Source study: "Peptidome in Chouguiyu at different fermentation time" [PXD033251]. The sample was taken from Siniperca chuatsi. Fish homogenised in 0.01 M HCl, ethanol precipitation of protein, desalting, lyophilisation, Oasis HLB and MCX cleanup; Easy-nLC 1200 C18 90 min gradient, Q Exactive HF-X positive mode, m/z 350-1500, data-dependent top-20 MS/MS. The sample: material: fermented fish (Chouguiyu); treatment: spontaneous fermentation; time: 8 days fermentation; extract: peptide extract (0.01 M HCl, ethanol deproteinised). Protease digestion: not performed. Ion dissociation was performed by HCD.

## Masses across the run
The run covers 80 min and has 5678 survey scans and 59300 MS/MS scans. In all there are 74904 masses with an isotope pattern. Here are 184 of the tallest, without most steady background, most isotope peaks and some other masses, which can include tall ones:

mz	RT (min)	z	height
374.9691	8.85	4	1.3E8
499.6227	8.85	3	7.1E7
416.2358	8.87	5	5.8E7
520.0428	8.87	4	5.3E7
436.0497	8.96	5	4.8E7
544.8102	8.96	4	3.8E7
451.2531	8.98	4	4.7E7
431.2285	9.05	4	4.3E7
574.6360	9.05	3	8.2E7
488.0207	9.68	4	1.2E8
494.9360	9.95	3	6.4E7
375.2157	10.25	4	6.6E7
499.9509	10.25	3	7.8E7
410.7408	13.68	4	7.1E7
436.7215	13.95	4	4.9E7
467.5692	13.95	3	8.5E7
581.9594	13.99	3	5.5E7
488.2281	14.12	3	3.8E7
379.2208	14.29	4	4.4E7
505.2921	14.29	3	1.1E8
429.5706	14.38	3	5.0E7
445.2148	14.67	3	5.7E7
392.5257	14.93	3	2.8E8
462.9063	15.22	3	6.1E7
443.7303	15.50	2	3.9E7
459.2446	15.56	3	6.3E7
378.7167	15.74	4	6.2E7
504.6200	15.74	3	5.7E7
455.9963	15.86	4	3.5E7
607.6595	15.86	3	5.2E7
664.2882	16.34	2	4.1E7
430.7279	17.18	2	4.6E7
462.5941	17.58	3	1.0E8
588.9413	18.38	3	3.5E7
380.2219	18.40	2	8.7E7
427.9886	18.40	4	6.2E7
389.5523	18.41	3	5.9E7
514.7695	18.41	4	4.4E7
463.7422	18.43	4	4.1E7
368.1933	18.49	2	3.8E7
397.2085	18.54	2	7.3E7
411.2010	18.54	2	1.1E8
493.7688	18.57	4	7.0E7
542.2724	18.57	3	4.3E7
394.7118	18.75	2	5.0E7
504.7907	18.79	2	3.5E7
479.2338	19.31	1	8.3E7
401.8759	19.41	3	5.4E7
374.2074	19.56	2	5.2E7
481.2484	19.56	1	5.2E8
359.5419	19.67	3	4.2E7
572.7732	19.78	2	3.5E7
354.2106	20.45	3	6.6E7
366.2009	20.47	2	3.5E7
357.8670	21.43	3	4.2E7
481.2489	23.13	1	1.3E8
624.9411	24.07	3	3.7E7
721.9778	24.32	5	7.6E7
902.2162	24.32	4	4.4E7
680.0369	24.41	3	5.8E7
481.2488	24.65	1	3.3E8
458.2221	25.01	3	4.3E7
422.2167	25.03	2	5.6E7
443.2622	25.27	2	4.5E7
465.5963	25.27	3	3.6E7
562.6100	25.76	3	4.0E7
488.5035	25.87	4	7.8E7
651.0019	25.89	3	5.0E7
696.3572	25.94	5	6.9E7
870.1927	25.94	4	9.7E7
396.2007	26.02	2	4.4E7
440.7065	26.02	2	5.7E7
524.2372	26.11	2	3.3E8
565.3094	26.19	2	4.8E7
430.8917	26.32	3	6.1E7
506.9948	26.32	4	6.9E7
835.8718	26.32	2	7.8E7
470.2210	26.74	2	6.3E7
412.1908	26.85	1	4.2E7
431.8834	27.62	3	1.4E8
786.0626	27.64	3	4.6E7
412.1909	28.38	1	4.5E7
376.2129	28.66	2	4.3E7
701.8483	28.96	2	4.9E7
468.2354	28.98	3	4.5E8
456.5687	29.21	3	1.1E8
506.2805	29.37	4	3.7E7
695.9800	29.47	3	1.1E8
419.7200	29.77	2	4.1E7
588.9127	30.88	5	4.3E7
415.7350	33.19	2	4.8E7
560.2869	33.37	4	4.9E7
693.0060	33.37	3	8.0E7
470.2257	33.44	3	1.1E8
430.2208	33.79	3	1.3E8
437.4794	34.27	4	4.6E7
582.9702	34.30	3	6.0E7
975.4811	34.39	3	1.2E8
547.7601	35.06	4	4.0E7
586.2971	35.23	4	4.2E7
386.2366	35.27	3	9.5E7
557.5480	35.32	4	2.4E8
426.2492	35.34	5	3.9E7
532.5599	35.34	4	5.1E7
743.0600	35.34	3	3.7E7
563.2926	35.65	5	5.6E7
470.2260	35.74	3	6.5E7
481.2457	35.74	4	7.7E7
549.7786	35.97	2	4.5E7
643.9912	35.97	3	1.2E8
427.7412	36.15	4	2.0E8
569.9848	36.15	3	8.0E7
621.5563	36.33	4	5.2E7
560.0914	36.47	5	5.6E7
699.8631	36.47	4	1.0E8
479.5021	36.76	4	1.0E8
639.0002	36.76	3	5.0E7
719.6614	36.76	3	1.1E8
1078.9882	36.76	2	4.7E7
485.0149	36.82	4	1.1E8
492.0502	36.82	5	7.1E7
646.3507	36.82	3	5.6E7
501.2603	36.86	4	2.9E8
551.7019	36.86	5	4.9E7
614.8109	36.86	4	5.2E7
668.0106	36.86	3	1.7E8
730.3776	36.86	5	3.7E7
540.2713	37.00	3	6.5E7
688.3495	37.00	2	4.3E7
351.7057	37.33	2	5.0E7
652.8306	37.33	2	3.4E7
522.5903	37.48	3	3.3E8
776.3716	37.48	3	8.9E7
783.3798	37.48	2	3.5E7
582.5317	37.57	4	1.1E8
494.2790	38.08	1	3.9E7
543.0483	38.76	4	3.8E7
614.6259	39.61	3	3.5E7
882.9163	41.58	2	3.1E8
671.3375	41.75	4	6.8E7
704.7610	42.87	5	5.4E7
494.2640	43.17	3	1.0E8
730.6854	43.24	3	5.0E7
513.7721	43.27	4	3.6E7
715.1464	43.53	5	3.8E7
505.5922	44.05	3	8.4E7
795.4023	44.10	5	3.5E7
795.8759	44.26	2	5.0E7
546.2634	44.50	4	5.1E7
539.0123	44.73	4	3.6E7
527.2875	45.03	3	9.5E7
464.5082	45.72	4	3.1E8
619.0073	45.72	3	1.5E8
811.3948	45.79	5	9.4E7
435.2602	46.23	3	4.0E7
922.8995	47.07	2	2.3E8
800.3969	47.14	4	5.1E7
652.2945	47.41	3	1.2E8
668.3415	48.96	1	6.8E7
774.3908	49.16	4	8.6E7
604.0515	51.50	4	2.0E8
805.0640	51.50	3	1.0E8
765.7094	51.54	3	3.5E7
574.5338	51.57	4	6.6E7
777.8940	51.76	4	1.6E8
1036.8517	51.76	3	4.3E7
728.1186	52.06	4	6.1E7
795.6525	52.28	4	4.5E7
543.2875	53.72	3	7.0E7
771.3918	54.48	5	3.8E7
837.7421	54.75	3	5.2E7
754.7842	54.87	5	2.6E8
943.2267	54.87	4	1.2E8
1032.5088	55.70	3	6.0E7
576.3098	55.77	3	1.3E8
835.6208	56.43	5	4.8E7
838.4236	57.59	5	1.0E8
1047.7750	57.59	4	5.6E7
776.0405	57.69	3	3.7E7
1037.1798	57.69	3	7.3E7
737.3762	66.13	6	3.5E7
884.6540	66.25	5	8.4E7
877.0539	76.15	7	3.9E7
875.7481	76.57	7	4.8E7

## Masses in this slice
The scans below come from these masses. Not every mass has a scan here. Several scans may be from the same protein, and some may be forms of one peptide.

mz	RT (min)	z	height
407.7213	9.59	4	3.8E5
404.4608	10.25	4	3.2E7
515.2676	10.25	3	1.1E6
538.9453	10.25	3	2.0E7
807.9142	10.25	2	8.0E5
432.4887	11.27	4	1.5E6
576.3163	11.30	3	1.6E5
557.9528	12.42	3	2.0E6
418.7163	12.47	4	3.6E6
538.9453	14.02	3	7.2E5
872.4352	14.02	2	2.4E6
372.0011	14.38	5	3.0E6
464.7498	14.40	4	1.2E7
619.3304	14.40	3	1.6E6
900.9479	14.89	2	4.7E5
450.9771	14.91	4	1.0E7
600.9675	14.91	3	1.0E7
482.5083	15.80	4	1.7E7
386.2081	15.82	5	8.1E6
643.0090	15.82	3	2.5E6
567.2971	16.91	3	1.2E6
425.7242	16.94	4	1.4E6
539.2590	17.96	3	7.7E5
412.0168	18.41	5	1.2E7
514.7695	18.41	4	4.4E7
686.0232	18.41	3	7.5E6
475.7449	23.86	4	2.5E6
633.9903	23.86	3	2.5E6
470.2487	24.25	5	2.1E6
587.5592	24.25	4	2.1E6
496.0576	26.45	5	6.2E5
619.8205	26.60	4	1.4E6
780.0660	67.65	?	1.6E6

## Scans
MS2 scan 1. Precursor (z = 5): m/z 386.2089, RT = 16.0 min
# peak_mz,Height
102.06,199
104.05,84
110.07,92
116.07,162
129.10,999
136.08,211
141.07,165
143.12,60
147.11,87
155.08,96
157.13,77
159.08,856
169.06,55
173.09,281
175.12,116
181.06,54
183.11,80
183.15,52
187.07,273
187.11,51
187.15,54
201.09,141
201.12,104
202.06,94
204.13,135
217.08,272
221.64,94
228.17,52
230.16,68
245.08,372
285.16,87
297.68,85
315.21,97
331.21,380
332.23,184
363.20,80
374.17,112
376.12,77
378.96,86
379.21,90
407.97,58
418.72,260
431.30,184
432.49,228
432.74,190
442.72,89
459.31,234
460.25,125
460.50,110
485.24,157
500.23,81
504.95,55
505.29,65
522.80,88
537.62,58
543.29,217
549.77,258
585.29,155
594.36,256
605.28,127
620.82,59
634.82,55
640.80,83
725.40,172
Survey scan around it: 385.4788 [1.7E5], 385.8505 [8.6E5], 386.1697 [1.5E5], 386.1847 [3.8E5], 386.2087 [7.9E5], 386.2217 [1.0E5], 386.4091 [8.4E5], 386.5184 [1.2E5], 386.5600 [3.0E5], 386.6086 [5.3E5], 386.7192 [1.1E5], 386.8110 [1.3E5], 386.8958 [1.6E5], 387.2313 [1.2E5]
Fragment assignments: y3 = 331.21; a2 = 173.09; y4 = 459.31; y15+++ = 543.29; imm. E = 102.06; b2 = 201.09; y1 = 175.12; y6++ = 315.21; y4-NH3++ = 221.64; b12-H2O++ = 640.80; y4++ = 230.16; y14+++ 13C = 505.29; y14+++ = 504.95
Proposed sequence: AEVDAEQRRGADAVKGVR
Estimated confidence: fairly high, 90%

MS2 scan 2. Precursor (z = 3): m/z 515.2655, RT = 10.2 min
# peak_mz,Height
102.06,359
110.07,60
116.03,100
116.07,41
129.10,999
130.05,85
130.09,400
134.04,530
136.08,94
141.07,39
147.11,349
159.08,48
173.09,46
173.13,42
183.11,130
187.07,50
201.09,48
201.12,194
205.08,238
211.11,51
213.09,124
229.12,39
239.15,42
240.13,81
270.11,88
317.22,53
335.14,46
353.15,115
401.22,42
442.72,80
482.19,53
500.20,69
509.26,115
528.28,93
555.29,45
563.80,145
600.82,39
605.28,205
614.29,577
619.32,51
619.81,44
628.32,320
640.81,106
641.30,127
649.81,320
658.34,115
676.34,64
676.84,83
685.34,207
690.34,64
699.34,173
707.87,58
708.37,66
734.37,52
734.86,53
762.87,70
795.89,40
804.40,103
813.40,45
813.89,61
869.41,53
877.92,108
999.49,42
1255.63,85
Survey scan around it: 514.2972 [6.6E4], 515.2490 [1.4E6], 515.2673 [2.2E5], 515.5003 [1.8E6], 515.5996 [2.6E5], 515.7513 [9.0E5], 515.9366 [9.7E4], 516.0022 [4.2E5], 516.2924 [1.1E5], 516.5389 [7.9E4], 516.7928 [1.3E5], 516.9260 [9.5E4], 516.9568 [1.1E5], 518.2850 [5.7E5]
Fragment assignments: y1-H2O = 129.10; b11++ = 614.29; y1-NH3 = 130.09; a1 = 102.06; y1 = 147.11; b12++ = 649.81; b11-H2O++ = 605.28; a2 = 201.12; b13++ = 699.34; b12-H2O++ 13C = 641.30; y12++ = 658.34; prec-H2O+++ = 509.26; b12-H2O++ = 640.81; y13++ 13C = 708.37; b13-H2O++ = 690.34; y13++ = 707.87; y3 = 317.22; b2-H2O = 211.11; y11++ = 600.82; b2 = 229.12
Proposed sequence: EVDAEQRRGADAVK
Estimated confidence: fairly high, 90%

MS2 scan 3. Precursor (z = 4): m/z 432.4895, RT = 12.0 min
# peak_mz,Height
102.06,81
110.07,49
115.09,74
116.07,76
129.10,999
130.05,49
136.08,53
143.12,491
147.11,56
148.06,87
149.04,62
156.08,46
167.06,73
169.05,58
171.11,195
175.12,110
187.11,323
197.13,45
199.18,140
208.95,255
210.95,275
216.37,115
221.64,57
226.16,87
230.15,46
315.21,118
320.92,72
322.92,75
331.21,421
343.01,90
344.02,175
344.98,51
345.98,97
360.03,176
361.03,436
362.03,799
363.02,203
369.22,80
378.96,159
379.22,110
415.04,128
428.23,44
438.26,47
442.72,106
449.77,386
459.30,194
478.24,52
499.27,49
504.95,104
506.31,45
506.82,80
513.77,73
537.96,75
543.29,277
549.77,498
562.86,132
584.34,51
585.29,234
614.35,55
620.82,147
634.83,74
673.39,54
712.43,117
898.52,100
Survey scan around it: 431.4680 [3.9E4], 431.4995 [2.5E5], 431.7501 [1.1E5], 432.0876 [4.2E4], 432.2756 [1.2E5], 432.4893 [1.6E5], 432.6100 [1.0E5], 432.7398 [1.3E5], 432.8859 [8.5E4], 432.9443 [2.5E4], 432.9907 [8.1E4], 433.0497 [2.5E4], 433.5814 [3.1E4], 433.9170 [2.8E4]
Compared with scan 1, this peptide measures about 200.08 Da lighter. The peaks in common include scan 1's y1, y3, y4, y4++, y6++, y14+++ and y15+++.
Fragment assignments: b10++ = 549.77; y3 = 331.21; a2 = 187.11; y15+++ = 543.29; b11++ = 585.29; y4 = 459.30; y14++++ = 378.96; y6++ = 315.21; y1 = 175.12; y14++++ 13C = 379.22; y14+++ = 504.95; imm. E = 102.06; b12++ = 634.83; y4-NH3++ = 221.64; y11-NH3++ = 584.34; y12+++ = 438.26; y4++ = 230.15; prec-NH3++++ = 428.23
Proposed sequence: VDAEQRRGADAVKGVR
Estimated confidence: high, 99%

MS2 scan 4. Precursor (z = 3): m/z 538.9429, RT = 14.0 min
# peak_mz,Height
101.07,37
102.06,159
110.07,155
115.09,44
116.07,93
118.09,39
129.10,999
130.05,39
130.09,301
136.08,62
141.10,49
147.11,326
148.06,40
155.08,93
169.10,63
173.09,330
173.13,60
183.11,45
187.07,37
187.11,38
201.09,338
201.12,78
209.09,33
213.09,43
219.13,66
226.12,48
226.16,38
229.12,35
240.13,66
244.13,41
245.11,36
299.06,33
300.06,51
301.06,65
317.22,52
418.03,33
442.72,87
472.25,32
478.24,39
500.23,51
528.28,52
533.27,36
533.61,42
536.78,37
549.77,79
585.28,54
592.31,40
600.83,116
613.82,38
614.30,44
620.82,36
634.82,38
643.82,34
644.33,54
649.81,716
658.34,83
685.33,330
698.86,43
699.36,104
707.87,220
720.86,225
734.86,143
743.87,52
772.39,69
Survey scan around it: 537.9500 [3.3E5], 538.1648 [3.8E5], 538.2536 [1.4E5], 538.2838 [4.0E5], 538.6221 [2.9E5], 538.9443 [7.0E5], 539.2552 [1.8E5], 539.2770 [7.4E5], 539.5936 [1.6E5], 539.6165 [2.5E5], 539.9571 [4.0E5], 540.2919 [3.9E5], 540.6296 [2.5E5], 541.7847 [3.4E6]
Relative to scan 2, the neutral mass is about 71.03 Da heavier. The peaks in common include scan 2's y1, y3, y11++, y12++ and y13++. Shifted by that mass, divided by the ion's charge: scan 2's b11++ to 649.81 (b12++ here), b12++ to 685.33 (b13++ here), b13++ to 734.86 (b14++ here).
Fragment assignments: y1-H2O = 129.10; b12++ = 649.81; b2 = 201.09; a2 = 173.09; b13++ = 685.33; y1 = 147.11; y1-NH3 = 130.09; y13++ = 707.87; imm. E = 102.06; b14++ = 734.86; y11++ = 600.83; y13-NH3++ = 699.36; y12++ = 658.34; EV-CO internal = 201.12; y14++ = 772.39; y3 = 317.22; y13-H2O++ = 698.86; prec-NH3+++ 13C = 533.61; y11-NH3++ = 592.31; DA internal = 187.07; imm. Q = 101.07; prec-NH3+++ = 533.27; EV internal = 229.12; y13+++ = 472.25
Proposed sequence: AEVDAEQRRGADAVK
Estimated confidence: fairly high, 90%

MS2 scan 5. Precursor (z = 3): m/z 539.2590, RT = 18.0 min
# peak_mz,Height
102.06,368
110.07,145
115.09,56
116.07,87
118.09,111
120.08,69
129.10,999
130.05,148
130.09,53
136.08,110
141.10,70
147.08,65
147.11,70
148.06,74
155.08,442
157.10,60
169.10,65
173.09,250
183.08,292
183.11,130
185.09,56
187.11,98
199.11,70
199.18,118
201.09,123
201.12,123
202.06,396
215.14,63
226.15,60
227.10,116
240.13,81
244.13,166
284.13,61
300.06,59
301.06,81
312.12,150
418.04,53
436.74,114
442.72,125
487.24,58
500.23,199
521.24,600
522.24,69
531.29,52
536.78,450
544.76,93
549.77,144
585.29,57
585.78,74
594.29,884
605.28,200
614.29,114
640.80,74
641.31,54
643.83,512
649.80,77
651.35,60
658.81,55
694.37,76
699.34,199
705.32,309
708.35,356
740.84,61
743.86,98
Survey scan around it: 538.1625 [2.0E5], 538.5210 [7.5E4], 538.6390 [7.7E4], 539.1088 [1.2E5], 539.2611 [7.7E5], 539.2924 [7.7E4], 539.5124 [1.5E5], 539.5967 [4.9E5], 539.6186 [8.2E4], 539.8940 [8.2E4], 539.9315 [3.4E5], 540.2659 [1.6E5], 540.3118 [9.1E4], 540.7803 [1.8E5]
Fragment assignments: y11++ = 594.29; y12++ = 643.83; y10++ = 536.78; a1 = 102.06; y13++ = 708.35; b13-H2O++ = 705.32; b2-H2O = 183.08; a2 = 173.09; y13-H2O++ = 699.34; b3-H2O = 312.12; b2 = 201.09; y8++ = 436.74; y1 = 118.09; y14++ = 743.86; y11-NH3++ = 585.78; b14-H2O++ = 740.84; y11-H2O++ = 585.29
Proposed sequence: EAEVDAEQRRGADAV
Estimated confidence: fairly high, 90%

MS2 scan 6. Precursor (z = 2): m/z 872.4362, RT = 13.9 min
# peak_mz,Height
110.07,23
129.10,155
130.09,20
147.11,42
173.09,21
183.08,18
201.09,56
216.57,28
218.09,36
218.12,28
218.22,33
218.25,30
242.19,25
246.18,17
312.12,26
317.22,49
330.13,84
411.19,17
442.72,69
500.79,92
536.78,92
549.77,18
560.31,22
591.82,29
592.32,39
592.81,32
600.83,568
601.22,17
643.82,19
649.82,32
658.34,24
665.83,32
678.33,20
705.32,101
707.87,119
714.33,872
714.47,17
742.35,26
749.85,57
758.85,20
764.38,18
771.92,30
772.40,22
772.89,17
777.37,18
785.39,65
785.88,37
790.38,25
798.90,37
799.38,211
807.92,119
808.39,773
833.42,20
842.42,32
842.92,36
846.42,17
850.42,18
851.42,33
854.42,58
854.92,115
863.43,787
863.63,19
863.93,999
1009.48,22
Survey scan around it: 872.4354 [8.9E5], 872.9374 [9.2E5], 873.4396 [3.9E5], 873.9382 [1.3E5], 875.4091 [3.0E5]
Relative to scan 5, the neutral mass is about 128.10 Da heavier. Shared peaks include scan 5's b2. Shifted by that mass, divided by the ion's charge: scan 5's y1 to 246.18 (y2 here), y8++ to 500.79 (y9++ here), y10++ to 600.83 (y11++ here), y11++ to 658.34 (y12++ here), y12++ to 707.87 (y13++ here).
Fragment assignments: prec-NH3++ = 863.93; b13++ = 714.33; prec-H2O++ = 863.43; y11++ = 600.83; b15++ = 799.38; y1-H2O = 129.10; y15++ = 807.92; y13++ = 707.87; b13-H2O++ = 705.32; y9++ = 500.79; b3 = 330.13; b14++ = 749.85; b2 = 201.09; y3 = 317.22; y1 = 147.11; y11-NH3++ = 592.32; y15-H2O++ = 798.90; y12-NH3++ = 649.82; y11-H2O++ = 591.82; b3-H2O = 312.12; b15-H2O++ = 790.38; y12++ = 658.34; y6 = 560.31; y14++ = 772.40; a2 = 173.09; y1-NH3 = 130.09; b2-H2O = 183.08; y2 = 246.18; b4-H2O = 411.19
Proposed sequence: EAEVDAEQRRGADAVK
Estimated confidence: high, 99%

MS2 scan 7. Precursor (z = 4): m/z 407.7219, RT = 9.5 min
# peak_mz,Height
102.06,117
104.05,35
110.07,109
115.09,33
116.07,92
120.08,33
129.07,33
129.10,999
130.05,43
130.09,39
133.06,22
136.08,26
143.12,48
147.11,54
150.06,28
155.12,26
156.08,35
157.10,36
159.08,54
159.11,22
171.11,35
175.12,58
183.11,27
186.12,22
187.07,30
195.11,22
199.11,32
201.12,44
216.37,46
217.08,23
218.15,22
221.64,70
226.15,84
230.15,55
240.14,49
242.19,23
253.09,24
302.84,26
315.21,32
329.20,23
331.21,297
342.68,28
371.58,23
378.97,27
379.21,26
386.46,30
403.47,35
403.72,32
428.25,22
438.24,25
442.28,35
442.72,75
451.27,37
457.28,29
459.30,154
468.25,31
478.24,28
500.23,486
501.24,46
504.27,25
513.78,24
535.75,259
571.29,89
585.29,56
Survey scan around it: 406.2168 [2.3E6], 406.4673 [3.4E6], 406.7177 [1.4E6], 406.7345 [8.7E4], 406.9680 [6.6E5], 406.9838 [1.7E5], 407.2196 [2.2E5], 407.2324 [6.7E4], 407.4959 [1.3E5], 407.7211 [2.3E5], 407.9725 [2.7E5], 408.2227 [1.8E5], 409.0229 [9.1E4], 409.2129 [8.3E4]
Relative to scan 3, the neutral mass is about 99.07 Da lighter. Shared peaks include that scan's y1, y3, y4, y4++, y6++ and y14++++. Moved by the same mass, divided by the ion's charge: scan 3's b10++ to 500.23 (b9++ here), b11++ to 535.75 (b10++ here), b12++ to 585.29 (b11++ here).
Fragment assignments: b9++ = 500.23; y3 = 331.21; b10++ = 535.75; y4 = 459.30; imm. E = 102.06; b8++ = 442.72; y4-NH3++ = 221.64; y1 = 175.12; b11++ = 585.29; y4++ = 230.15; a2 = 159.08; y4-NH3 = 442.28; y6++ = 315.21; b2 = 187.07; y14++++ = 378.97; y14++++ 13C = 379.21
Proposed sequence: DAEQRRGADAVKGVR
Estimated confidence: high, 99%

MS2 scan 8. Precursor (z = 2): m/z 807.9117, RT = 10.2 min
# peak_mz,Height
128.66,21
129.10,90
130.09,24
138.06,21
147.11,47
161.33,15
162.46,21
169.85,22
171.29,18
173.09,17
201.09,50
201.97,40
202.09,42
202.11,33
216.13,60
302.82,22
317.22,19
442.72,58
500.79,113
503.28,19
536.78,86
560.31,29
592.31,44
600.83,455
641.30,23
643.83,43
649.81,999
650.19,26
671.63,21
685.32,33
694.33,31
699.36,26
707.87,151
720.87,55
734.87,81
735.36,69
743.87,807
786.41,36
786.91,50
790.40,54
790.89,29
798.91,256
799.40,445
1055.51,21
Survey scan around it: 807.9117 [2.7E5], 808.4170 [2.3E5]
The same neutral mass as scan 4, at another charge, but 4 min earlier. Shared peaks include scan 4's b2, b12++, b13++, b14++, y1, y3, y11++ and y13++.
Fragment assignments: b12++ = 649.81; y11++ = 600.83; prec-NH3++ = 799.40; prec-H2O++ = 798.91; y13++ = 707.87; y9++ = 500.79; y1-H2O = 129.10; b14++ = 734.87; b2 = 201.09; y1 = 147.11; y11-NH3++ = 592.31; b13++ = 685.32; y6 = 560.31; y1-NH3 = 130.09; b12-NH3++ = 641.30; y3 = 317.22; y5 = 503.28; a2 = 173.09
Proposed sequence: AEVDAEQRRGADAVK
Estimated confidence: high, 99%

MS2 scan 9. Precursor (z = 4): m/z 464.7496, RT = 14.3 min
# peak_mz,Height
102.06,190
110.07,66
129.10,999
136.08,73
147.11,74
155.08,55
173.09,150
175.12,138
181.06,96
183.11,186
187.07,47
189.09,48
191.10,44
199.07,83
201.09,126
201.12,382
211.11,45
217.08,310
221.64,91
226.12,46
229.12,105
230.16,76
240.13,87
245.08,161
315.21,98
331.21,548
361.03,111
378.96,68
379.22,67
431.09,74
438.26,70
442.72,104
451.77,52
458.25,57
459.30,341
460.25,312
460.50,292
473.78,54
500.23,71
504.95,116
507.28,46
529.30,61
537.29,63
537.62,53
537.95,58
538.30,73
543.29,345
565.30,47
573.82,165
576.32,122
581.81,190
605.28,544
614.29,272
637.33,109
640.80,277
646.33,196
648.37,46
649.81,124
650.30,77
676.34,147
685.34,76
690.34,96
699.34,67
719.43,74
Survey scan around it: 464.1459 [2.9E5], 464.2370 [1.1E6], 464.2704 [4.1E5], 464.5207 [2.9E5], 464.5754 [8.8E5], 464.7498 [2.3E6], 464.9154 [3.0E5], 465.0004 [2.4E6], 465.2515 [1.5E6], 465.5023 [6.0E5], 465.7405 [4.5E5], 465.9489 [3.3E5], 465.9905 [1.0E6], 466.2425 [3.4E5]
Relative to scan 1, the neutral mass is about 71.04 Da lighter. Recurring here: scan 1's y1, y3, y4, y4++, y6++, y14+++ and y15+++.
Fragment assignments: y3 = 331.21; b11-H2O++ = 605.28; a2 = 201.12; y15+++ = 543.29; y4 = 459.30; prec-H2O++++ = 460.25; prec-NH3++++ = 460.50; b12-H2O++ = 640.80; b11++ = 614.29; a1 = 102.06; AE-CO internal = 173.09; y1 = 175.12; AE internal = 201.09; b12++ = 649.81; y16+++ = 576.32; y14+++ = 504.95; b2 = 229.12; y6++ = 315.21; b13-H2O++ = 690.34; y4-NH3++ = 221.64; y4++ = 230.16; y12+++ = 438.26; y14++++ = 378.96; b13++ = 699.34; y14++++ 13C = 379.22; DA internal = 187.07; y12-NH3++ = 648.37; b2-H2O = 211.11
Proposed sequence: EVDAEQRRGADAVKGVR
Estimated confidence: high, 99%

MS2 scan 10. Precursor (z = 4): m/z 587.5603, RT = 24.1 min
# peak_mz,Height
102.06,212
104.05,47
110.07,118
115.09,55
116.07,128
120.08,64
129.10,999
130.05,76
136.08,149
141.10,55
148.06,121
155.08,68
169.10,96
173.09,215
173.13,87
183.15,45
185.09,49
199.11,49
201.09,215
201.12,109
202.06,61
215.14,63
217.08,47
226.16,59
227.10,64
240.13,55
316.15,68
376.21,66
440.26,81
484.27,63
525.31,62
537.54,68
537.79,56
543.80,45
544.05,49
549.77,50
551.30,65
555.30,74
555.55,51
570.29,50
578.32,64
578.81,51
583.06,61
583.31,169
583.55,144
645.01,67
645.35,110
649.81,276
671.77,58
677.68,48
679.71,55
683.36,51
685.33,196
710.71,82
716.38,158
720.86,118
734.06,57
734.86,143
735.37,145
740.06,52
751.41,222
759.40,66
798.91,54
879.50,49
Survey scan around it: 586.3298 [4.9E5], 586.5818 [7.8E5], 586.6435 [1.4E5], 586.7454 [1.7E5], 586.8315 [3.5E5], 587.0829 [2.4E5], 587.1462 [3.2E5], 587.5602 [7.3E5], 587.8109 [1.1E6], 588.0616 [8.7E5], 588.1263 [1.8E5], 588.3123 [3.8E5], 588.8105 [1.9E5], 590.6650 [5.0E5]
Against scan 1, the neutral mass is about 420.20 Da heavier. Recurring here: scan 1's b2. Moved by the same mass, divided by the ion's charge: scan 1's y3 to 751.41 (y6 here), y4 to 879.50 (y7 here), y4++ to 440.26 (y7++ here), y6++ to 525.31 (y9++ here), y14+++ to 645.01 (y17+++ here).
Fragment assignments: b12++ = 649.81; y6 = 751.41; a2 = 173.09; b2 = 201.09; imm. E = 102.06; b13++ = 685.33; prec-NH3++++ = 583.31; y19+++ = 716.38; imm. Y = 136.08; b14++ 13C = 735.37; prec-NH3++++ 13C = 583.55; b14++ = 734.86; y1 = 148.06; y17+++ 13C = 645.35; y7++ = 440.26; y1-H2O = 130.05; y19++++ = 537.54; y17+++ = 645.01; y20+++ = 759.40; y6++ = 376.21; y15+++ = 578.32; y9++ = 525.31; prec-H2O++++ = 583.06; b20+++ = 734.06; y19++++ 13C = 537.79; b19+++ = 679.71; b15++ = 798.91; y18+++ = 683.36; y7 = 879.50; y4+++ = 199.11
Proposed sequence: AEVDAEQRRGADAVKGVRKYE
Estimated confidence: high, 99%

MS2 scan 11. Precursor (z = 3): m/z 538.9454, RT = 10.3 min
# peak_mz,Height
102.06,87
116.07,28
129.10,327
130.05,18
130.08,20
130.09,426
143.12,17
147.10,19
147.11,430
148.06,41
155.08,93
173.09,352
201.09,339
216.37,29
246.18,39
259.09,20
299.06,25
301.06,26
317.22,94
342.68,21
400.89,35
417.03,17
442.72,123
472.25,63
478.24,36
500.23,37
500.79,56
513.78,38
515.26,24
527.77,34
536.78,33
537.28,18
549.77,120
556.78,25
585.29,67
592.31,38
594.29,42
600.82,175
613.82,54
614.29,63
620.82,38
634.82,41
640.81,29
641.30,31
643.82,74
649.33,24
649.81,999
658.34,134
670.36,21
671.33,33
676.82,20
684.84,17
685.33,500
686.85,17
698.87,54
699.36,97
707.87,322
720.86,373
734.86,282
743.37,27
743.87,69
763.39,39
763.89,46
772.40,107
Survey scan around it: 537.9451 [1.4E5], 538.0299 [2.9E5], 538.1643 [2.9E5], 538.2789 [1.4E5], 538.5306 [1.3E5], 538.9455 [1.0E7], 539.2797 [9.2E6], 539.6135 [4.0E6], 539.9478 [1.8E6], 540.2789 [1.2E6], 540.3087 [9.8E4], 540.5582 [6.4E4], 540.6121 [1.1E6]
Same neutral mass as scan 8, in a different charge state and at about the same time. Shared peaks include scan 8's b12++, b13++, b14++, y1, y3, y9++, y11++ and y13++.
Fragment assignments: b12++ = 649.81; b13++ = 685.33; y1 = 147.11; y1-NH3 = 130.09; a2 = 173.09; b2 = 201.09; y1-H2O = 129.10; y13++ = 707.87; b14++ = 734.86; y11++ = 600.82; y12++ = 658.34; y14++ = 772.40; y13-NH3++ = 699.36; y3 = 317.22; imm. E = 102.06; y13+++ = 472.25; y9++ = 500.79; y13-H2O++ = 698.87; y14-NH3++ = 763.89; y14-H2O++ = 763.39; y2 = 246.18; y11-NH3++ = 592.31; b12-NH3++ = 641.30; b12-H2O++ = 640.81; y14+++ = 515.26
Proposed sequence: AEVDAEQRRGADAVK
Estimated confidence: high, 99%

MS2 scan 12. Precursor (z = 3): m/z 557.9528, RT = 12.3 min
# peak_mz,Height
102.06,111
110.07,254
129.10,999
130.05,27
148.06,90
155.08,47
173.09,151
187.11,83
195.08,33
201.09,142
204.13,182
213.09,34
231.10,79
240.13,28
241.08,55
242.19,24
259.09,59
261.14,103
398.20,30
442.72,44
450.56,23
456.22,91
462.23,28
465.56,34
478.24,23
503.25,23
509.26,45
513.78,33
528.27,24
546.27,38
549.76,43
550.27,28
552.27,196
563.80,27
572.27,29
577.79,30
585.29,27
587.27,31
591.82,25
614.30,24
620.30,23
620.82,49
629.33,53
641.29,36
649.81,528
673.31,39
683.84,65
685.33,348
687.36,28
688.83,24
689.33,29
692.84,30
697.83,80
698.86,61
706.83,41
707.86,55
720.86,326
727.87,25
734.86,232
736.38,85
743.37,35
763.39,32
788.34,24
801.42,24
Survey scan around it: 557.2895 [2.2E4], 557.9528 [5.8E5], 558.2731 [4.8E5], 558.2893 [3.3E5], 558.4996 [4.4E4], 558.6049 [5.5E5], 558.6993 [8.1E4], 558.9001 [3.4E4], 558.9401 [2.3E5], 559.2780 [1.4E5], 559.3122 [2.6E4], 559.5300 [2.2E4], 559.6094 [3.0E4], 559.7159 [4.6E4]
Compared with scan 11, this peptide measures about 57.02 Da heavier. Recurring here: scan 11's b2, b12++, b13++ and b14++. Moved by the same mass, divided by the ion's charge: that scan's y1 to 204.13 (y2 here), y13++ to 736.38 (y14++ here).
Fragment assignments: b12++ = 649.81; b13++ = 685.33; b14++ = 734.86; y2 = 204.13; a2 = 173.09; b2 = 201.09; imm. E = 102.06; y14++ = 736.38; y2-NH3 = 187.11; b12-NH3++ = 641.29; y14-NH3++ = 727.87
Proposed sequence: AEVDAEQRRGADAVKG
Estimated confidence: fairly high, 90%

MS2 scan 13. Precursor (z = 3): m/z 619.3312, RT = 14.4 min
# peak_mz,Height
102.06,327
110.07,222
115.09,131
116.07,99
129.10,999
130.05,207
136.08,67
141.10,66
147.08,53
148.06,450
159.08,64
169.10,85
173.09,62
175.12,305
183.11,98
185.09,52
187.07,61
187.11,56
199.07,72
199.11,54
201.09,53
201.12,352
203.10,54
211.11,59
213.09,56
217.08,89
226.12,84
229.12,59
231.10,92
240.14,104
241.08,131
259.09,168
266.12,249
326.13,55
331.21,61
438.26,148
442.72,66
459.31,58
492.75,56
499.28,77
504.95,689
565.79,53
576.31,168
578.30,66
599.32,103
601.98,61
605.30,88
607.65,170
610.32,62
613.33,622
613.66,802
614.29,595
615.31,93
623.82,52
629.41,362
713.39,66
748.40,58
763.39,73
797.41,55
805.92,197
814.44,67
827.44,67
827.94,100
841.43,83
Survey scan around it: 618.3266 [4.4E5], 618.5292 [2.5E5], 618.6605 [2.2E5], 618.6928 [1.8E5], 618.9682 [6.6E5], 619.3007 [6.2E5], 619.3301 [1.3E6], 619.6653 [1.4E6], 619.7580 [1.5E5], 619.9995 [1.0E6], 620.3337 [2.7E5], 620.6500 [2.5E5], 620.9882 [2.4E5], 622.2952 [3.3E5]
Same neutral mass as scan 9, at another charge and at about the same time. Recurring here: scan 9's b2, b11++, y1, y3, y4, y14+++ and y16+++.
Fragment assignments: prec-NH3+++ = 613.66; y14+++ = 504.95; prec-H2O+++ = 613.33; b11++ = 614.29; y6 = 629.41; a2 = 201.12; a1 = 102.06; y1 = 175.12; y15-NH3++ = 805.92; y16+++ = 576.31; b16++ = 841.43; b14++ = 763.39; y15++ = 814.44; DA-CO internal = 159.08; AE-CO internal = 173.09; DA internal = 187.07; y3 = 331.21; b2-H2O = 211.11; b2 = 229.12; y14-NH3++ = 748.40; y4 = 459.31; b8++ = 492.75; b3-H2O = 326.13; AE internal = 201.09
Proposed sequence: EVDAEQRRGADAVKGVR
Estimated confidence: fairly high, 90%

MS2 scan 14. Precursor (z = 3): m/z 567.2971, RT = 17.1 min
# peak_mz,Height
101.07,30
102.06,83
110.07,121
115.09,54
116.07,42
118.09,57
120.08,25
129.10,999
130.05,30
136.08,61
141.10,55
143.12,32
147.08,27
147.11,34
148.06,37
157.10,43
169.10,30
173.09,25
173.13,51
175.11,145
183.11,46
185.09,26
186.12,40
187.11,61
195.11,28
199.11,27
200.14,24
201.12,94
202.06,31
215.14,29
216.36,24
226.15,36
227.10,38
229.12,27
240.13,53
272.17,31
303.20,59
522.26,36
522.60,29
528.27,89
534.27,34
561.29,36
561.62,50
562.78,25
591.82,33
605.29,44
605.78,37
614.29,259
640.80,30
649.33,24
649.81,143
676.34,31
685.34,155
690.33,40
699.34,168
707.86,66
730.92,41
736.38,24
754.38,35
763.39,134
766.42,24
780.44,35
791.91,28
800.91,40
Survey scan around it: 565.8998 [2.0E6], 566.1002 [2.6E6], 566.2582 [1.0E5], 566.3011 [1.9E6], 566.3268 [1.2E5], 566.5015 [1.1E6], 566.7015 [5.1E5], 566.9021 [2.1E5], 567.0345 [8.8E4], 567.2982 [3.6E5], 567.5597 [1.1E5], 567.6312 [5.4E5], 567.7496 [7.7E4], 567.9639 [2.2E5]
Relative to scan 2, the neutral mass is about 156.09 Da heavier. The peaks in common include that scan's b2, b11++, b12++ and b13++. Shifted by that mass, divided by the ion's charge: that scan's y1 to 303.20 (y3 here), y12++ to 736.38 (y14++ here).
Fragment assignments: b11++ = 614.29; b13++ = 699.34; y2 = 175.11; b12++ = 649.81; b14++ = 763.39; a2 = 201.12; a1 = 102.06; y3 = 303.20; y1 = 118.09; prec-NH3+++ = 561.62; b11-H2O++ = 605.29; y2-H2O = 157.10; b13-H2O++ = 690.33; b11-NH3++ = 605.78; prec-H2O+++ = 561.29; b14-H2O++ = 754.38; b12-H2O++ = 640.80; imm. Q = 101.07; b15++ = 791.91; b2 = 229.12; y14++ = 736.38
Proposed sequence: EVDAEQRRGADAVKGV
Estimated confidence: fairly high, 90%

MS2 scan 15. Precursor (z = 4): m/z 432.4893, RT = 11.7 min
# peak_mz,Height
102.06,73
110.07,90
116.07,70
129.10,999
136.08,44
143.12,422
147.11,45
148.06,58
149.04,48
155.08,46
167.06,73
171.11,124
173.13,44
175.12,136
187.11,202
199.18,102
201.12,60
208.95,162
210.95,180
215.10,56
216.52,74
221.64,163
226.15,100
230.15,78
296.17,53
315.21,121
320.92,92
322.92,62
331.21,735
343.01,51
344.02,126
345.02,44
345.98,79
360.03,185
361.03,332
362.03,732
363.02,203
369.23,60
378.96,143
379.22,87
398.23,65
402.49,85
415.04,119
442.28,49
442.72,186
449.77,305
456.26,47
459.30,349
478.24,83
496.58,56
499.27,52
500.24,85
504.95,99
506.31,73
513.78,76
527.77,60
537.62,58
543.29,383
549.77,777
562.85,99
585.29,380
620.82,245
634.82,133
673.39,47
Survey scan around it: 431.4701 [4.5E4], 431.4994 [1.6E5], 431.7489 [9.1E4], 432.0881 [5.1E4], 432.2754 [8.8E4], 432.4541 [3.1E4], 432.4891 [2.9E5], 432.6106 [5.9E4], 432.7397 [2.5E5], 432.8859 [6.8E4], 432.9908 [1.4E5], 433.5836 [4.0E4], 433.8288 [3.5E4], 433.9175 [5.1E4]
The same precursor as scan 3 and at about the same time. Recurring here: scan 3's y1, y3, y4, y4++, y6++, y14+++, y14++++ and y15+++.
Fragment assignments: b10++ = 549.77; y3 = 331.21; y15+++ = 543.29; b11++ = 585.29; y4 = 459.30; a2 = 187.11; y4-NH3++ = 221.64; y14++++ = 378.96; y1 = 175.12; b12++ = 634.82; y6++ = 315.21; y14+++ = 504.95; y14++++ 13C = 379.22; y4++ = 230.15; imm. E = 102.06; b2 = 215.10; y4-NH3 = 442.28
Proposed sequence: VDAEQRRGADAVKGVR
Estimated confidence: fairly high, 90%

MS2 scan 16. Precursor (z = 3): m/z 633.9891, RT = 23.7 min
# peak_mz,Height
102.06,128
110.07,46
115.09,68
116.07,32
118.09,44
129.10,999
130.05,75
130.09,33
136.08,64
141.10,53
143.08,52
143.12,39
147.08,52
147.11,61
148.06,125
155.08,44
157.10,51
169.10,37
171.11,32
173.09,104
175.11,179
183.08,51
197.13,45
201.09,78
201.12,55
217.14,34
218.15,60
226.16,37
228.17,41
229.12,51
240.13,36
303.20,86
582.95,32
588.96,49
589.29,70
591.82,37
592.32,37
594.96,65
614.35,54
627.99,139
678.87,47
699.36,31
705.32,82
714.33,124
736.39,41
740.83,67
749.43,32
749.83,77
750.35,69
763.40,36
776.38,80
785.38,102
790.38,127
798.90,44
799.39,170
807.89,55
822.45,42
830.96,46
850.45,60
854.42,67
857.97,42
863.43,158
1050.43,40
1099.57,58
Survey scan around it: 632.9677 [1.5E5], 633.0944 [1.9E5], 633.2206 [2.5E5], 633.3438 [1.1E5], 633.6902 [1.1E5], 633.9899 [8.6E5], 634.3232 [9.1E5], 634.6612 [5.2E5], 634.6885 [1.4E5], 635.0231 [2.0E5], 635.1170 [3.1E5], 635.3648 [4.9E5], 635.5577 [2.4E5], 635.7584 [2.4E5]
Against scan 6, the neutral mass is about 156.09 Da heavier. Shared peaks include that scan's b2, b13++ and b15++. Shifted by that mass, divided by the ion's charge: that scan's y1 to 303.20 (y3 here), y11++ to 678.87 (y13++ here), y12++ to 736.39 (y14++ here), y14++ to 850.45 (y16++ here).
Fragment assignments: y2 = 175.11; b15++ = 799.39; b16++ = 863.43; prec-H2O+++ = 627.99; a1 = 102.06; b15-H2O++ = 790.38; b13++ = 714.33; a2 = 173.09; y3 = 303.20; b13-H2O++ = 705.32; b2 = 201.09; b16-H2O++ = 854.42; y16++ = 850.45; b2-H2O = 183.08; y2-H2O = 157.10; y13++ = 678.87; y1 = 118.09; y14++ = 736.39; y8-NH3 = 699.36
Proposed sequence: EAEVDAEQRRGADAVKGV
Estimated confidence: fairly high, 90%

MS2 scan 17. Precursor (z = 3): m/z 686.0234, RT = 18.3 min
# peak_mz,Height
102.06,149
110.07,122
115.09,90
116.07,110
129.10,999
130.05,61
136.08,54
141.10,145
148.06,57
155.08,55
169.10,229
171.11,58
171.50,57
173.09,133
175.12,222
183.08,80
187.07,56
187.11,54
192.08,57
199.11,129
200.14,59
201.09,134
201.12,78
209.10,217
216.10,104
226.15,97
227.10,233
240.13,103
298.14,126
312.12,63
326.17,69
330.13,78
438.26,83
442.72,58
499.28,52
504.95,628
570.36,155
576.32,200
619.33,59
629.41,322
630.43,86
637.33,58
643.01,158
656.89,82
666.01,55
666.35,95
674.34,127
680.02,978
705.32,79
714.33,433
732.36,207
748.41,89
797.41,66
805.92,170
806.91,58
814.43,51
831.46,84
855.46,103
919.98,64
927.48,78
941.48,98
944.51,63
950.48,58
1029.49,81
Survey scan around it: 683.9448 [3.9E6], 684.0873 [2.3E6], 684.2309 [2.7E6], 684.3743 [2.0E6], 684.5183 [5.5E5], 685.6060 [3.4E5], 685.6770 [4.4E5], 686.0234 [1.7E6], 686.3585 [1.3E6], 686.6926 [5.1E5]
Against scan 16, the neutral mass is about 156.10 Da heavier. The peaks in common include scan 16's b2 and b13++. Moved by the same mass, divided by the ion's charge: that scan's b16++ to 941.48 (b18++ here), y14++ to 814.43 (y15++ here).
Fragment assignments: prec-H2O+++ = 680.02; b13++ = 714.33; y6 = 629.41; y1 = 175.12; y16+++ = 576.32; y15-NH3++ = 805.92; y18+++ = 643.01; a1 = 102.06; b2 = 201.09; a2 = 173.09; y9-NH3 = 855.46; b18++ = 941.48; y14-NH3++ = 748.41; y12++ = 656.89; b2-H2O = 183.08; b13-H2O++ = 705.32; b3 = 330.13; y17-NH3++ = 919.98; b3-H2O = 312.12; y17+++ = 619.33; y15++ = 814.43
Proposed sequence: EAEVDAEQRRGADAVKGVR
Estimated confidence: fairly high, 90%

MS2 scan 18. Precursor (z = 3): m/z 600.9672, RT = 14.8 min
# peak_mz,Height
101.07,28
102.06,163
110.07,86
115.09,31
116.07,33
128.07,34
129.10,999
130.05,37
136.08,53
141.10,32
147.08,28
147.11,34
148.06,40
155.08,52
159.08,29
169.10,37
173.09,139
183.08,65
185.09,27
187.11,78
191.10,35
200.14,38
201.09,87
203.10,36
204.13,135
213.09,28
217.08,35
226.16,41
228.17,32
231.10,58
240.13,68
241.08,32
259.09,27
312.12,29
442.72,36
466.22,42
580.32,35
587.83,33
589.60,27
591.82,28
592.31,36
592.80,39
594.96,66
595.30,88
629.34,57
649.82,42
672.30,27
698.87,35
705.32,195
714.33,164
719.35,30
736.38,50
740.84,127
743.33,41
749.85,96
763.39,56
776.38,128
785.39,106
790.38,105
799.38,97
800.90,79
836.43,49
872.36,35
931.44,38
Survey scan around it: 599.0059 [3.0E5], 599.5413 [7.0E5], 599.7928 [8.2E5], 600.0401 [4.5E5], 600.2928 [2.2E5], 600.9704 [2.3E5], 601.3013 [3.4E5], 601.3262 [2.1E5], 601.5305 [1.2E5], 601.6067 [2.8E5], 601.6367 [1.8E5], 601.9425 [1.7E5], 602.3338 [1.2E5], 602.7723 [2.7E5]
Relative to scan 6, the neutral mass is about 57.02 Da heavier. Recurring here: scan 6's b2, b13++, b14++ and b15++. Shifted by that mass, divided by the ion's charge: scan 6's y1 to 204.13 (y2 here), y11++ to 629.34 (y12++ here), y13++ to 736.38 (y14++ here), y14++ to 800.90 (y15++ here), y15++ to 836.43 (y16++ here).
Fragment assignments: b13-H2O++ = 705.32; b13++ = 714.33; a1 = 102.06; a2 = 173.09; y2 = 204.13; b14-H2O++ = 740.84; b15-H2O++ = 790.38; b15++ = 799.38; b14++ = 749.85; prec-H2O+++ 13C = 595.30; b2 = 201.09; y15++ = 800.90; y2-NH3 = 187.11; prec-H2O+++ = 594.96; b2-H2O = 183.08; y12++ = 629.34; y14++ = 736.38; y16++ = 836.43; b8 = 872.36; VK internal = 228.17; b3-H2O = 312.12; imm. Q = 101.07
Proposed sequence: EAEVDAEQRRGADAVKG
Estimated confidence: high, 99%

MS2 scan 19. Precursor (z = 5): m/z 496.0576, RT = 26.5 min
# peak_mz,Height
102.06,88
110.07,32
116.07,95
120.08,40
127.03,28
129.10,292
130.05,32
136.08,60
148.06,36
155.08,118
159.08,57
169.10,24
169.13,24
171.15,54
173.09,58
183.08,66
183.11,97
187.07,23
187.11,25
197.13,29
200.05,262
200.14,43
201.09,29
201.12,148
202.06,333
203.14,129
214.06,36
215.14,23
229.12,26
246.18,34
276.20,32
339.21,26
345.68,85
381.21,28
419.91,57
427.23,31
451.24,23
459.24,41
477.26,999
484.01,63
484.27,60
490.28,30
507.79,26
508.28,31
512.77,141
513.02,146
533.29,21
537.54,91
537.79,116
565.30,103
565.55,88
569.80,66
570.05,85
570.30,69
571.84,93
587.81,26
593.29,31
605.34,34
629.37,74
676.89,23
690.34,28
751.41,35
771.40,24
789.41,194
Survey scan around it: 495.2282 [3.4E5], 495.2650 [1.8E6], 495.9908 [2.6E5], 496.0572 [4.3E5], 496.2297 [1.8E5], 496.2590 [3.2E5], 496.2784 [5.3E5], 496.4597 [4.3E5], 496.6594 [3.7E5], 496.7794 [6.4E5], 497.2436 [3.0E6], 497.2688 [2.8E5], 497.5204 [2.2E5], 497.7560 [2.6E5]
Fragment assignments: a1 = 102.06; b2-H2O = 183.08; imm. Y = 136.08; a2 = 173.09; y1 = 148.06; y6 = 751.41; y1-H2O = 130.05; b2 = 201.09
Proposed sequence: EAEVDAEQRRGADAVKGVRKYE
Estimated confidence: low, 60%

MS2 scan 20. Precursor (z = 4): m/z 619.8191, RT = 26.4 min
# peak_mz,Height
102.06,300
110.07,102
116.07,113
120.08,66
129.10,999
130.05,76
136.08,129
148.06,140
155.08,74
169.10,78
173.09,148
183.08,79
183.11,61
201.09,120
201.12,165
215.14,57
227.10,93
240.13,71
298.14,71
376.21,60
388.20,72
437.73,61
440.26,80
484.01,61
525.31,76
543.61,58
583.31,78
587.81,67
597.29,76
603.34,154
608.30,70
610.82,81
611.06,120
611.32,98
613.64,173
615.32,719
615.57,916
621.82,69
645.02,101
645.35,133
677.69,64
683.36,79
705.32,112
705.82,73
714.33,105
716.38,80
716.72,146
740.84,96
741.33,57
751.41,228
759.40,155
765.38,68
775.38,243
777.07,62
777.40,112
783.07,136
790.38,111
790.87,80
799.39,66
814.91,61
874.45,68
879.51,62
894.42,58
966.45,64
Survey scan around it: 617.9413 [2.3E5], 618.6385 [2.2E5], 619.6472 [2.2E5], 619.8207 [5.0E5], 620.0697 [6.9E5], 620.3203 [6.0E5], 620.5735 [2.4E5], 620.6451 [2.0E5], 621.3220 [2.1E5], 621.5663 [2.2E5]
Against scan 10, the neutral mass is about 129.04 Da heavier. The peaks in common include scan 10's y6++, y7, y7++, y9++, y17+++, y18+++, y19+++ and y20+++. Shifted by that mass, divided by the ion's charge: that scan's b12++ to 714.33 (b13++ here), b14++ to 799.39 (b15++ here), b20+++ to 777.07 (b21+++ here).
Fragment assignments: prec-NH3++++ = 615.57; prec-H2O++++ = 615.32; a1 = 102.06; y6 = 751.41; y20+++ = 759.40; a2 = 173.09; y19+++ 13C = 716.72; y1 = 148.06; y21+++ = 783.07; y17+++ 13C = 645.35; imm. Y = 136.08; b2 = 201.09; b13-H2O++ = 705.32; b21+++ 13C = 777.40; b15-H2O++ = 790.38; b13++ = 714.33; y17+++ = 645.02; b14-H2O++ = 740.84; y19+++ = 716.38; y7++ = 440.26; b15-NH3++ = 790.87; b2-H2O = 183.08; y18+++ = 683.36; y1-H2O = 130.05; y9++ = 525.31; b13-NH3++ = 705.82; b15++ = 799.39; b21+++ = 777.07; y7 = 879.51; y6++ = 376.21; b14-NH3++ = 741.33
Proposed sequence: EAEVDAEQRRGADAVKGVRKYE
Estimated confidence: fairly high, 90%

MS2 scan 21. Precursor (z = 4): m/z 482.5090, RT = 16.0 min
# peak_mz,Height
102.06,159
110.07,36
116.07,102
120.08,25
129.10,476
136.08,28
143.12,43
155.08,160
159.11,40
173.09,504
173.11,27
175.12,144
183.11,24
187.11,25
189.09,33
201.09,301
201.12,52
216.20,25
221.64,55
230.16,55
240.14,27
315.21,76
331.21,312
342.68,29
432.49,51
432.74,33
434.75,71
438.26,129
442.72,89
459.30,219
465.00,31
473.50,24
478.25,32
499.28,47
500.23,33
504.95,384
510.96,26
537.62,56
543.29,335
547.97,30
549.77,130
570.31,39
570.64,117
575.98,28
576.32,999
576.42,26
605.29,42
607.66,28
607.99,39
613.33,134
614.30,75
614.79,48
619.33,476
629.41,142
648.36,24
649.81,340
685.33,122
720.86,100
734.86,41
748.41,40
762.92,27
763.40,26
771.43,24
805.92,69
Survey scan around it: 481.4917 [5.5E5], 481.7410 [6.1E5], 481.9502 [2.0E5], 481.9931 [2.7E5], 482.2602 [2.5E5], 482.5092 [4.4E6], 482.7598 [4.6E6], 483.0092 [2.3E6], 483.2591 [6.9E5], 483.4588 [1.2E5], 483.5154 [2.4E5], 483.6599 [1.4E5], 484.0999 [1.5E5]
Same neutral mass as scan 1, at another charge and at about the same time. Shared peaks include that scan's b2, y1, y3, y4, y4++, y6++, y14+++ and y15+++.
Fragment assignments: y16+++ = 576.32; a2 = 173.09; y17+++ = 619.33; y14+++ = 504.95; b12++ = 649.81; y15+++ = 543.29; y3 = 331.21; b2 = 201.09; y4 = 459.30; imm. E = 102.06; y1 = 175.12; y6 = 629.41; y12+++ = 438.26; b13++ = 685.33; y6++ = 315.21; y15-NH3++ = 805.92; y4-NH3++ = 221.64; y4++ = 230.16; y16++++ = 432.49; b14++ = 734.86; y14-NH3++ = 748.41; EQRR internal = 570.31; y16++++ 13C = 432.74; prec-NH3++++ = 478.25
Proposed sequence: AEVDAEQRRGADAVKGVR
Estimated confidence: high, 99%

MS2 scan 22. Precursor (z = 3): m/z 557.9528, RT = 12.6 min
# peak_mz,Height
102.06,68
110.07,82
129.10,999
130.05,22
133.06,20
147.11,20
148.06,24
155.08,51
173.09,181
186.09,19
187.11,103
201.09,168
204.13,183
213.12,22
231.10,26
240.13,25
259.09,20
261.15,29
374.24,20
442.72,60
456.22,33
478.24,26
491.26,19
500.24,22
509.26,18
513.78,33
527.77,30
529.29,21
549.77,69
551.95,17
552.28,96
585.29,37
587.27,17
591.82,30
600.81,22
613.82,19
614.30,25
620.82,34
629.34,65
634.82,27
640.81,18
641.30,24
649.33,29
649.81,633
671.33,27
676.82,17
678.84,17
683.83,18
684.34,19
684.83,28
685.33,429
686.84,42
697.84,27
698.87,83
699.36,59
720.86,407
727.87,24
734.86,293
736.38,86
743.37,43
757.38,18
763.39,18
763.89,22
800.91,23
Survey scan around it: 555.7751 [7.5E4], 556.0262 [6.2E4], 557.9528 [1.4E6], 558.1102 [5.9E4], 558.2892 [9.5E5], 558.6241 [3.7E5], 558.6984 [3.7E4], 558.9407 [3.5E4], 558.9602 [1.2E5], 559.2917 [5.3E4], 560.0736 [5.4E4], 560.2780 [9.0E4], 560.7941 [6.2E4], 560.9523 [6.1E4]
The same precursor as scan 12 and at about the same time. The peaks in common include scan 12's b2, b12++, b13++, b14++, y2 and y14++.
Fragment assignments: b12++ = 649.81; b13++ = 685.33; b14++ = 734.86; y2 = 204.13; a2 = 173.09; b2 = 201.09; y2-NH3 = 187.11; prec-NH3+++ = 552.28; y14++ = 736.38; imm. E = 102.06; y12++ = 629.34; y13++ = 686.84; y12-NH3++ = 620.82; b12-NH3++ = 641.30; y14-NH3++ = 727.87; y15++ = 800.91; y10++ = 529.29; y4 = 374.24; y14+++ = 491.26; b12-H2O++ = 640.81; prec-H2O+++ = 551.95
Proposed sequence: AEVDAEQRRGADAVKG
Estimated confidence: high, 99%

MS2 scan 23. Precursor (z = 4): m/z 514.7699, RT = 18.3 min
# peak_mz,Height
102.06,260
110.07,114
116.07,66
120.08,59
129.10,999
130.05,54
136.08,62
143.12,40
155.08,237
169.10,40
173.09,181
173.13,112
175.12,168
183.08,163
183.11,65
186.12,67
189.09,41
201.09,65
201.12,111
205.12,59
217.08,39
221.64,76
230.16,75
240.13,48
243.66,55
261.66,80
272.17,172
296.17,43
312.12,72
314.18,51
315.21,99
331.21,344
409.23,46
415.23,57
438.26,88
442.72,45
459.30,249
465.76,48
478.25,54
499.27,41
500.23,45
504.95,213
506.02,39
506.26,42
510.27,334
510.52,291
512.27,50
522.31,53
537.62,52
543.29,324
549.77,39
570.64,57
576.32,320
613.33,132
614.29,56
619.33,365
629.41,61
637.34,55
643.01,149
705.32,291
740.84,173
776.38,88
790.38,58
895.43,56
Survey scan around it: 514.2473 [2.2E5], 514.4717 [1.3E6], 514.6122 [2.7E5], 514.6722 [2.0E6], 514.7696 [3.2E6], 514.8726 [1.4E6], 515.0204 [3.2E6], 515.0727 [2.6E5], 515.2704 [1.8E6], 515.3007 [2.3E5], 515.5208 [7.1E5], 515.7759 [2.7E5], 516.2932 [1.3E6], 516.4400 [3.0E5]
Same neutral mass as scan 17, in a different charge state and at about the same time. Recurring here: scan 17's b2, y1, y6, y16+++, y17+++ and y18+++.
Fragment assignments: y17+++ = 619.33; y3 = 331.21; prec-H2O++++ = 510.27; y15+++ = 543.29; y16+++ = 576.32; prec-NH3++++ = 510.52; b13-H2O++ = 705.32; a1 = 102.06; y4 = 459.30; y14+++ = 504.95; a2 = 173.09; b14-H2O++ = 740.84; y1 = 175.12; b2-H2O = 183.08; y18+++ = 643.01; y6++ = 315.21; y12+++ = 438.26; y4-NH3++ = 221.64; y4++ = 230.16; b3-H2O = 312.12; KG internal = 186.12; b2 = 201.09; y6 = 629.41; b15-H2O++ = 790.38; y3-NH3 = 314.18; b14+++ = 500.23
Proposed sequence: EAEVDAEQRRGADAVKGVR
Estimated confidence: high, 99%
Probably mixed in: GGKATVETDTGKTVTVKEEDIHPR (5+, m/z 514.47): y2 = 272.17; y3 = 409.23; b5 = 415.23; y4 = 522.31; y7 = 895.43

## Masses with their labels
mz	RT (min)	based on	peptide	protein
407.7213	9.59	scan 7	DAEQRRGADAVKGVR	Fast skeletal muscle myosin heavy chain isoform 3 (G0YU50)
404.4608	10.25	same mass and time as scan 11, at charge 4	AEVDAEQRRGADAVK	Fast skeletal muscle myosin heavy chain isoform 3 (G0YU50)
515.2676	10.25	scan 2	EVDAEQRRGADAVK	Fast skeletal muscle myosin heavy chain isoform 3 (G0YU50)
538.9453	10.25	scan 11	AEVDAEQRRGADAVK	Fast skeletal muscle myosin heavy chain isoform 3 (G0YU50)
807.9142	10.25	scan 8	AEVDAEQRRGADAVK	Fast skeletal muscle myosin heavy chain isoform 3 (G0YU50)
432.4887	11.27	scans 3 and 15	VDAEQRRGADAVKGVR	Fast skeletal muscle myosin heavy chain isoform 3 (G0YU50)
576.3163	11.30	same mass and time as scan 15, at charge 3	VDAEQRRGADAVKGVR	Fast skeletal muscle myosin heavy chain isoform 3 (G0YU50)
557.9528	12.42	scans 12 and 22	AEVDAEQRRGADAVKG	Fast skeletal muscle myosin heavy chain isoform 3 (G0YU50)
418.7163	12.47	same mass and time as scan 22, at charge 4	AEVDAEQRRGADAVKG	Fast skeletal muscle myosin heavy chain isoform 3 (G0YU50)
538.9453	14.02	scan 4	AEVDAEQRRGADAVK	Fast skeletal muscle myosin heavy chain isoform 3 (G0YU50)
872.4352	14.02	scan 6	EAEVDAEQRRGADAVK	Fast skeletal muscle myosin heavy chain isoform 3 (G0YU50)
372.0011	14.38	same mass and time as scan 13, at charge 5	EVDAEQRRGADAVKGVR	Fast skeletal muscle myosin heavy chain isoform 3 (G0YU50)
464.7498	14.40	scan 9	EVDAEQRRGADAVKGVR	Fast skeletal muscle myosin heavy chain isoform 3 (G0YU50)
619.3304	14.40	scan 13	EVDAEQRRGADAVKGVR	Fast skeletal muscle myosin heavy chain isoform 3 (G0YU50)
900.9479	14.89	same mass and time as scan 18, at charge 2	EAEVDAEQRRGADAVKG	Fast skeletal muscle myosin heavy chain isoform 3 (G0YU50)
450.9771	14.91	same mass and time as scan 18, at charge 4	EAEVDAEQRRGADAVKG	Fast skeletal muscle myosin heavy chain isoform 3 (G0YU50)
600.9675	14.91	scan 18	EAEVDAEQRRGADAVKG	Fast skeletal muscle myosin heavy chain isoform 3 (G0YU50)
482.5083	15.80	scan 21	AEVDAEQRRGADAVKGVR	Fast skeletal muscle myosin heavy chain isoform 3 (G0YU50)
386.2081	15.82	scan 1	AEVDAEQRRGADAVKGVR	Fast skeletal muscle myosin heavy chain isoform 3 (G0YU50)
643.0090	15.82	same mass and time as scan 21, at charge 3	AEVDAEQRRGADAVKGVR	Fast skeletal muscle myosin heavy chain isoform 3 (G0YU50)
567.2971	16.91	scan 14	EVDAEQRRGADAVKGV	Fast skeletal muscle myosin heavy chain isoform 3 (G0YU50)
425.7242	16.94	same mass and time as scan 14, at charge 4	EVDAEQRRGADAVKGV	Fast skeletal muscle myosin heavy chain isoform 3 (G0YU50)
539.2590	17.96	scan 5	EAEVDAEQRRGADAV	Fast skeletal muscle myosin heavy chain isoform 3 (G0YU50)
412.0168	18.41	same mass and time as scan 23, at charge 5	EAEVDAEQRRGADAVKGVR	Fast skeletal muscle myosin heavy chain isoform 3 (G0YU50)
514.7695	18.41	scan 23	EAEVDAEQRRGADAVKGVR	Fast skeletal muscle myosin heavy chain isoform 3 (G0YU50)
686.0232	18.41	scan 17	EAEVDAEQRRGADAVKGVR	Fast skeletal muscle myosin heavy chain isoform 3 (G0YU50)
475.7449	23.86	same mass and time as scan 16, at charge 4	EAEVDAEQRRGADAVKGV	Fast skeletal muscle myosin heavy chain isoform 3 (G0YU50)
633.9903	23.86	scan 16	EAEVDAEQRRGADAVKGV	Fast skeletal muscle myosin heavy chain isoform 3 (G0YU50)
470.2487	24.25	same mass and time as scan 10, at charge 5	AEVDAEQRRGADAVKGVRKYE	Fast skeletal muscle myosin heavy chain isoform 3 (G0YU50)
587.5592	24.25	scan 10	AEVDAEQRRGADAVKGVRKYE	Fast skeletal muscle myosin heavy chain isoform 3 (G0YU50)
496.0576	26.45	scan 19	EAEVDAEQRRGADAVKGVRKYE (uncertain)	Fast skeletal muscle myosin heavy chain isoform 3 (G0YU50), if the peptide is right
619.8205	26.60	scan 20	EAEVDAEQRRGADAVKGVRKYE	Fast skeletal muscle myosin heavy chain isoform 3 (G0YU50)
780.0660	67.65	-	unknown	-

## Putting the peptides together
- Scans 1, 2, 3, 4, 5, 6, 7, 8, 9, 10, 11, 12, 13, 14, 15, 16, 17, 18, 20, 21, 22 and 23: 15 peptides of Fast skeletal muscle myosin heavy chain isoform 3 (G0YU50, Siniperca chuatsi). These scans cover residues 1826-1847 of its 1937 residues. Scan 19 may belong here too.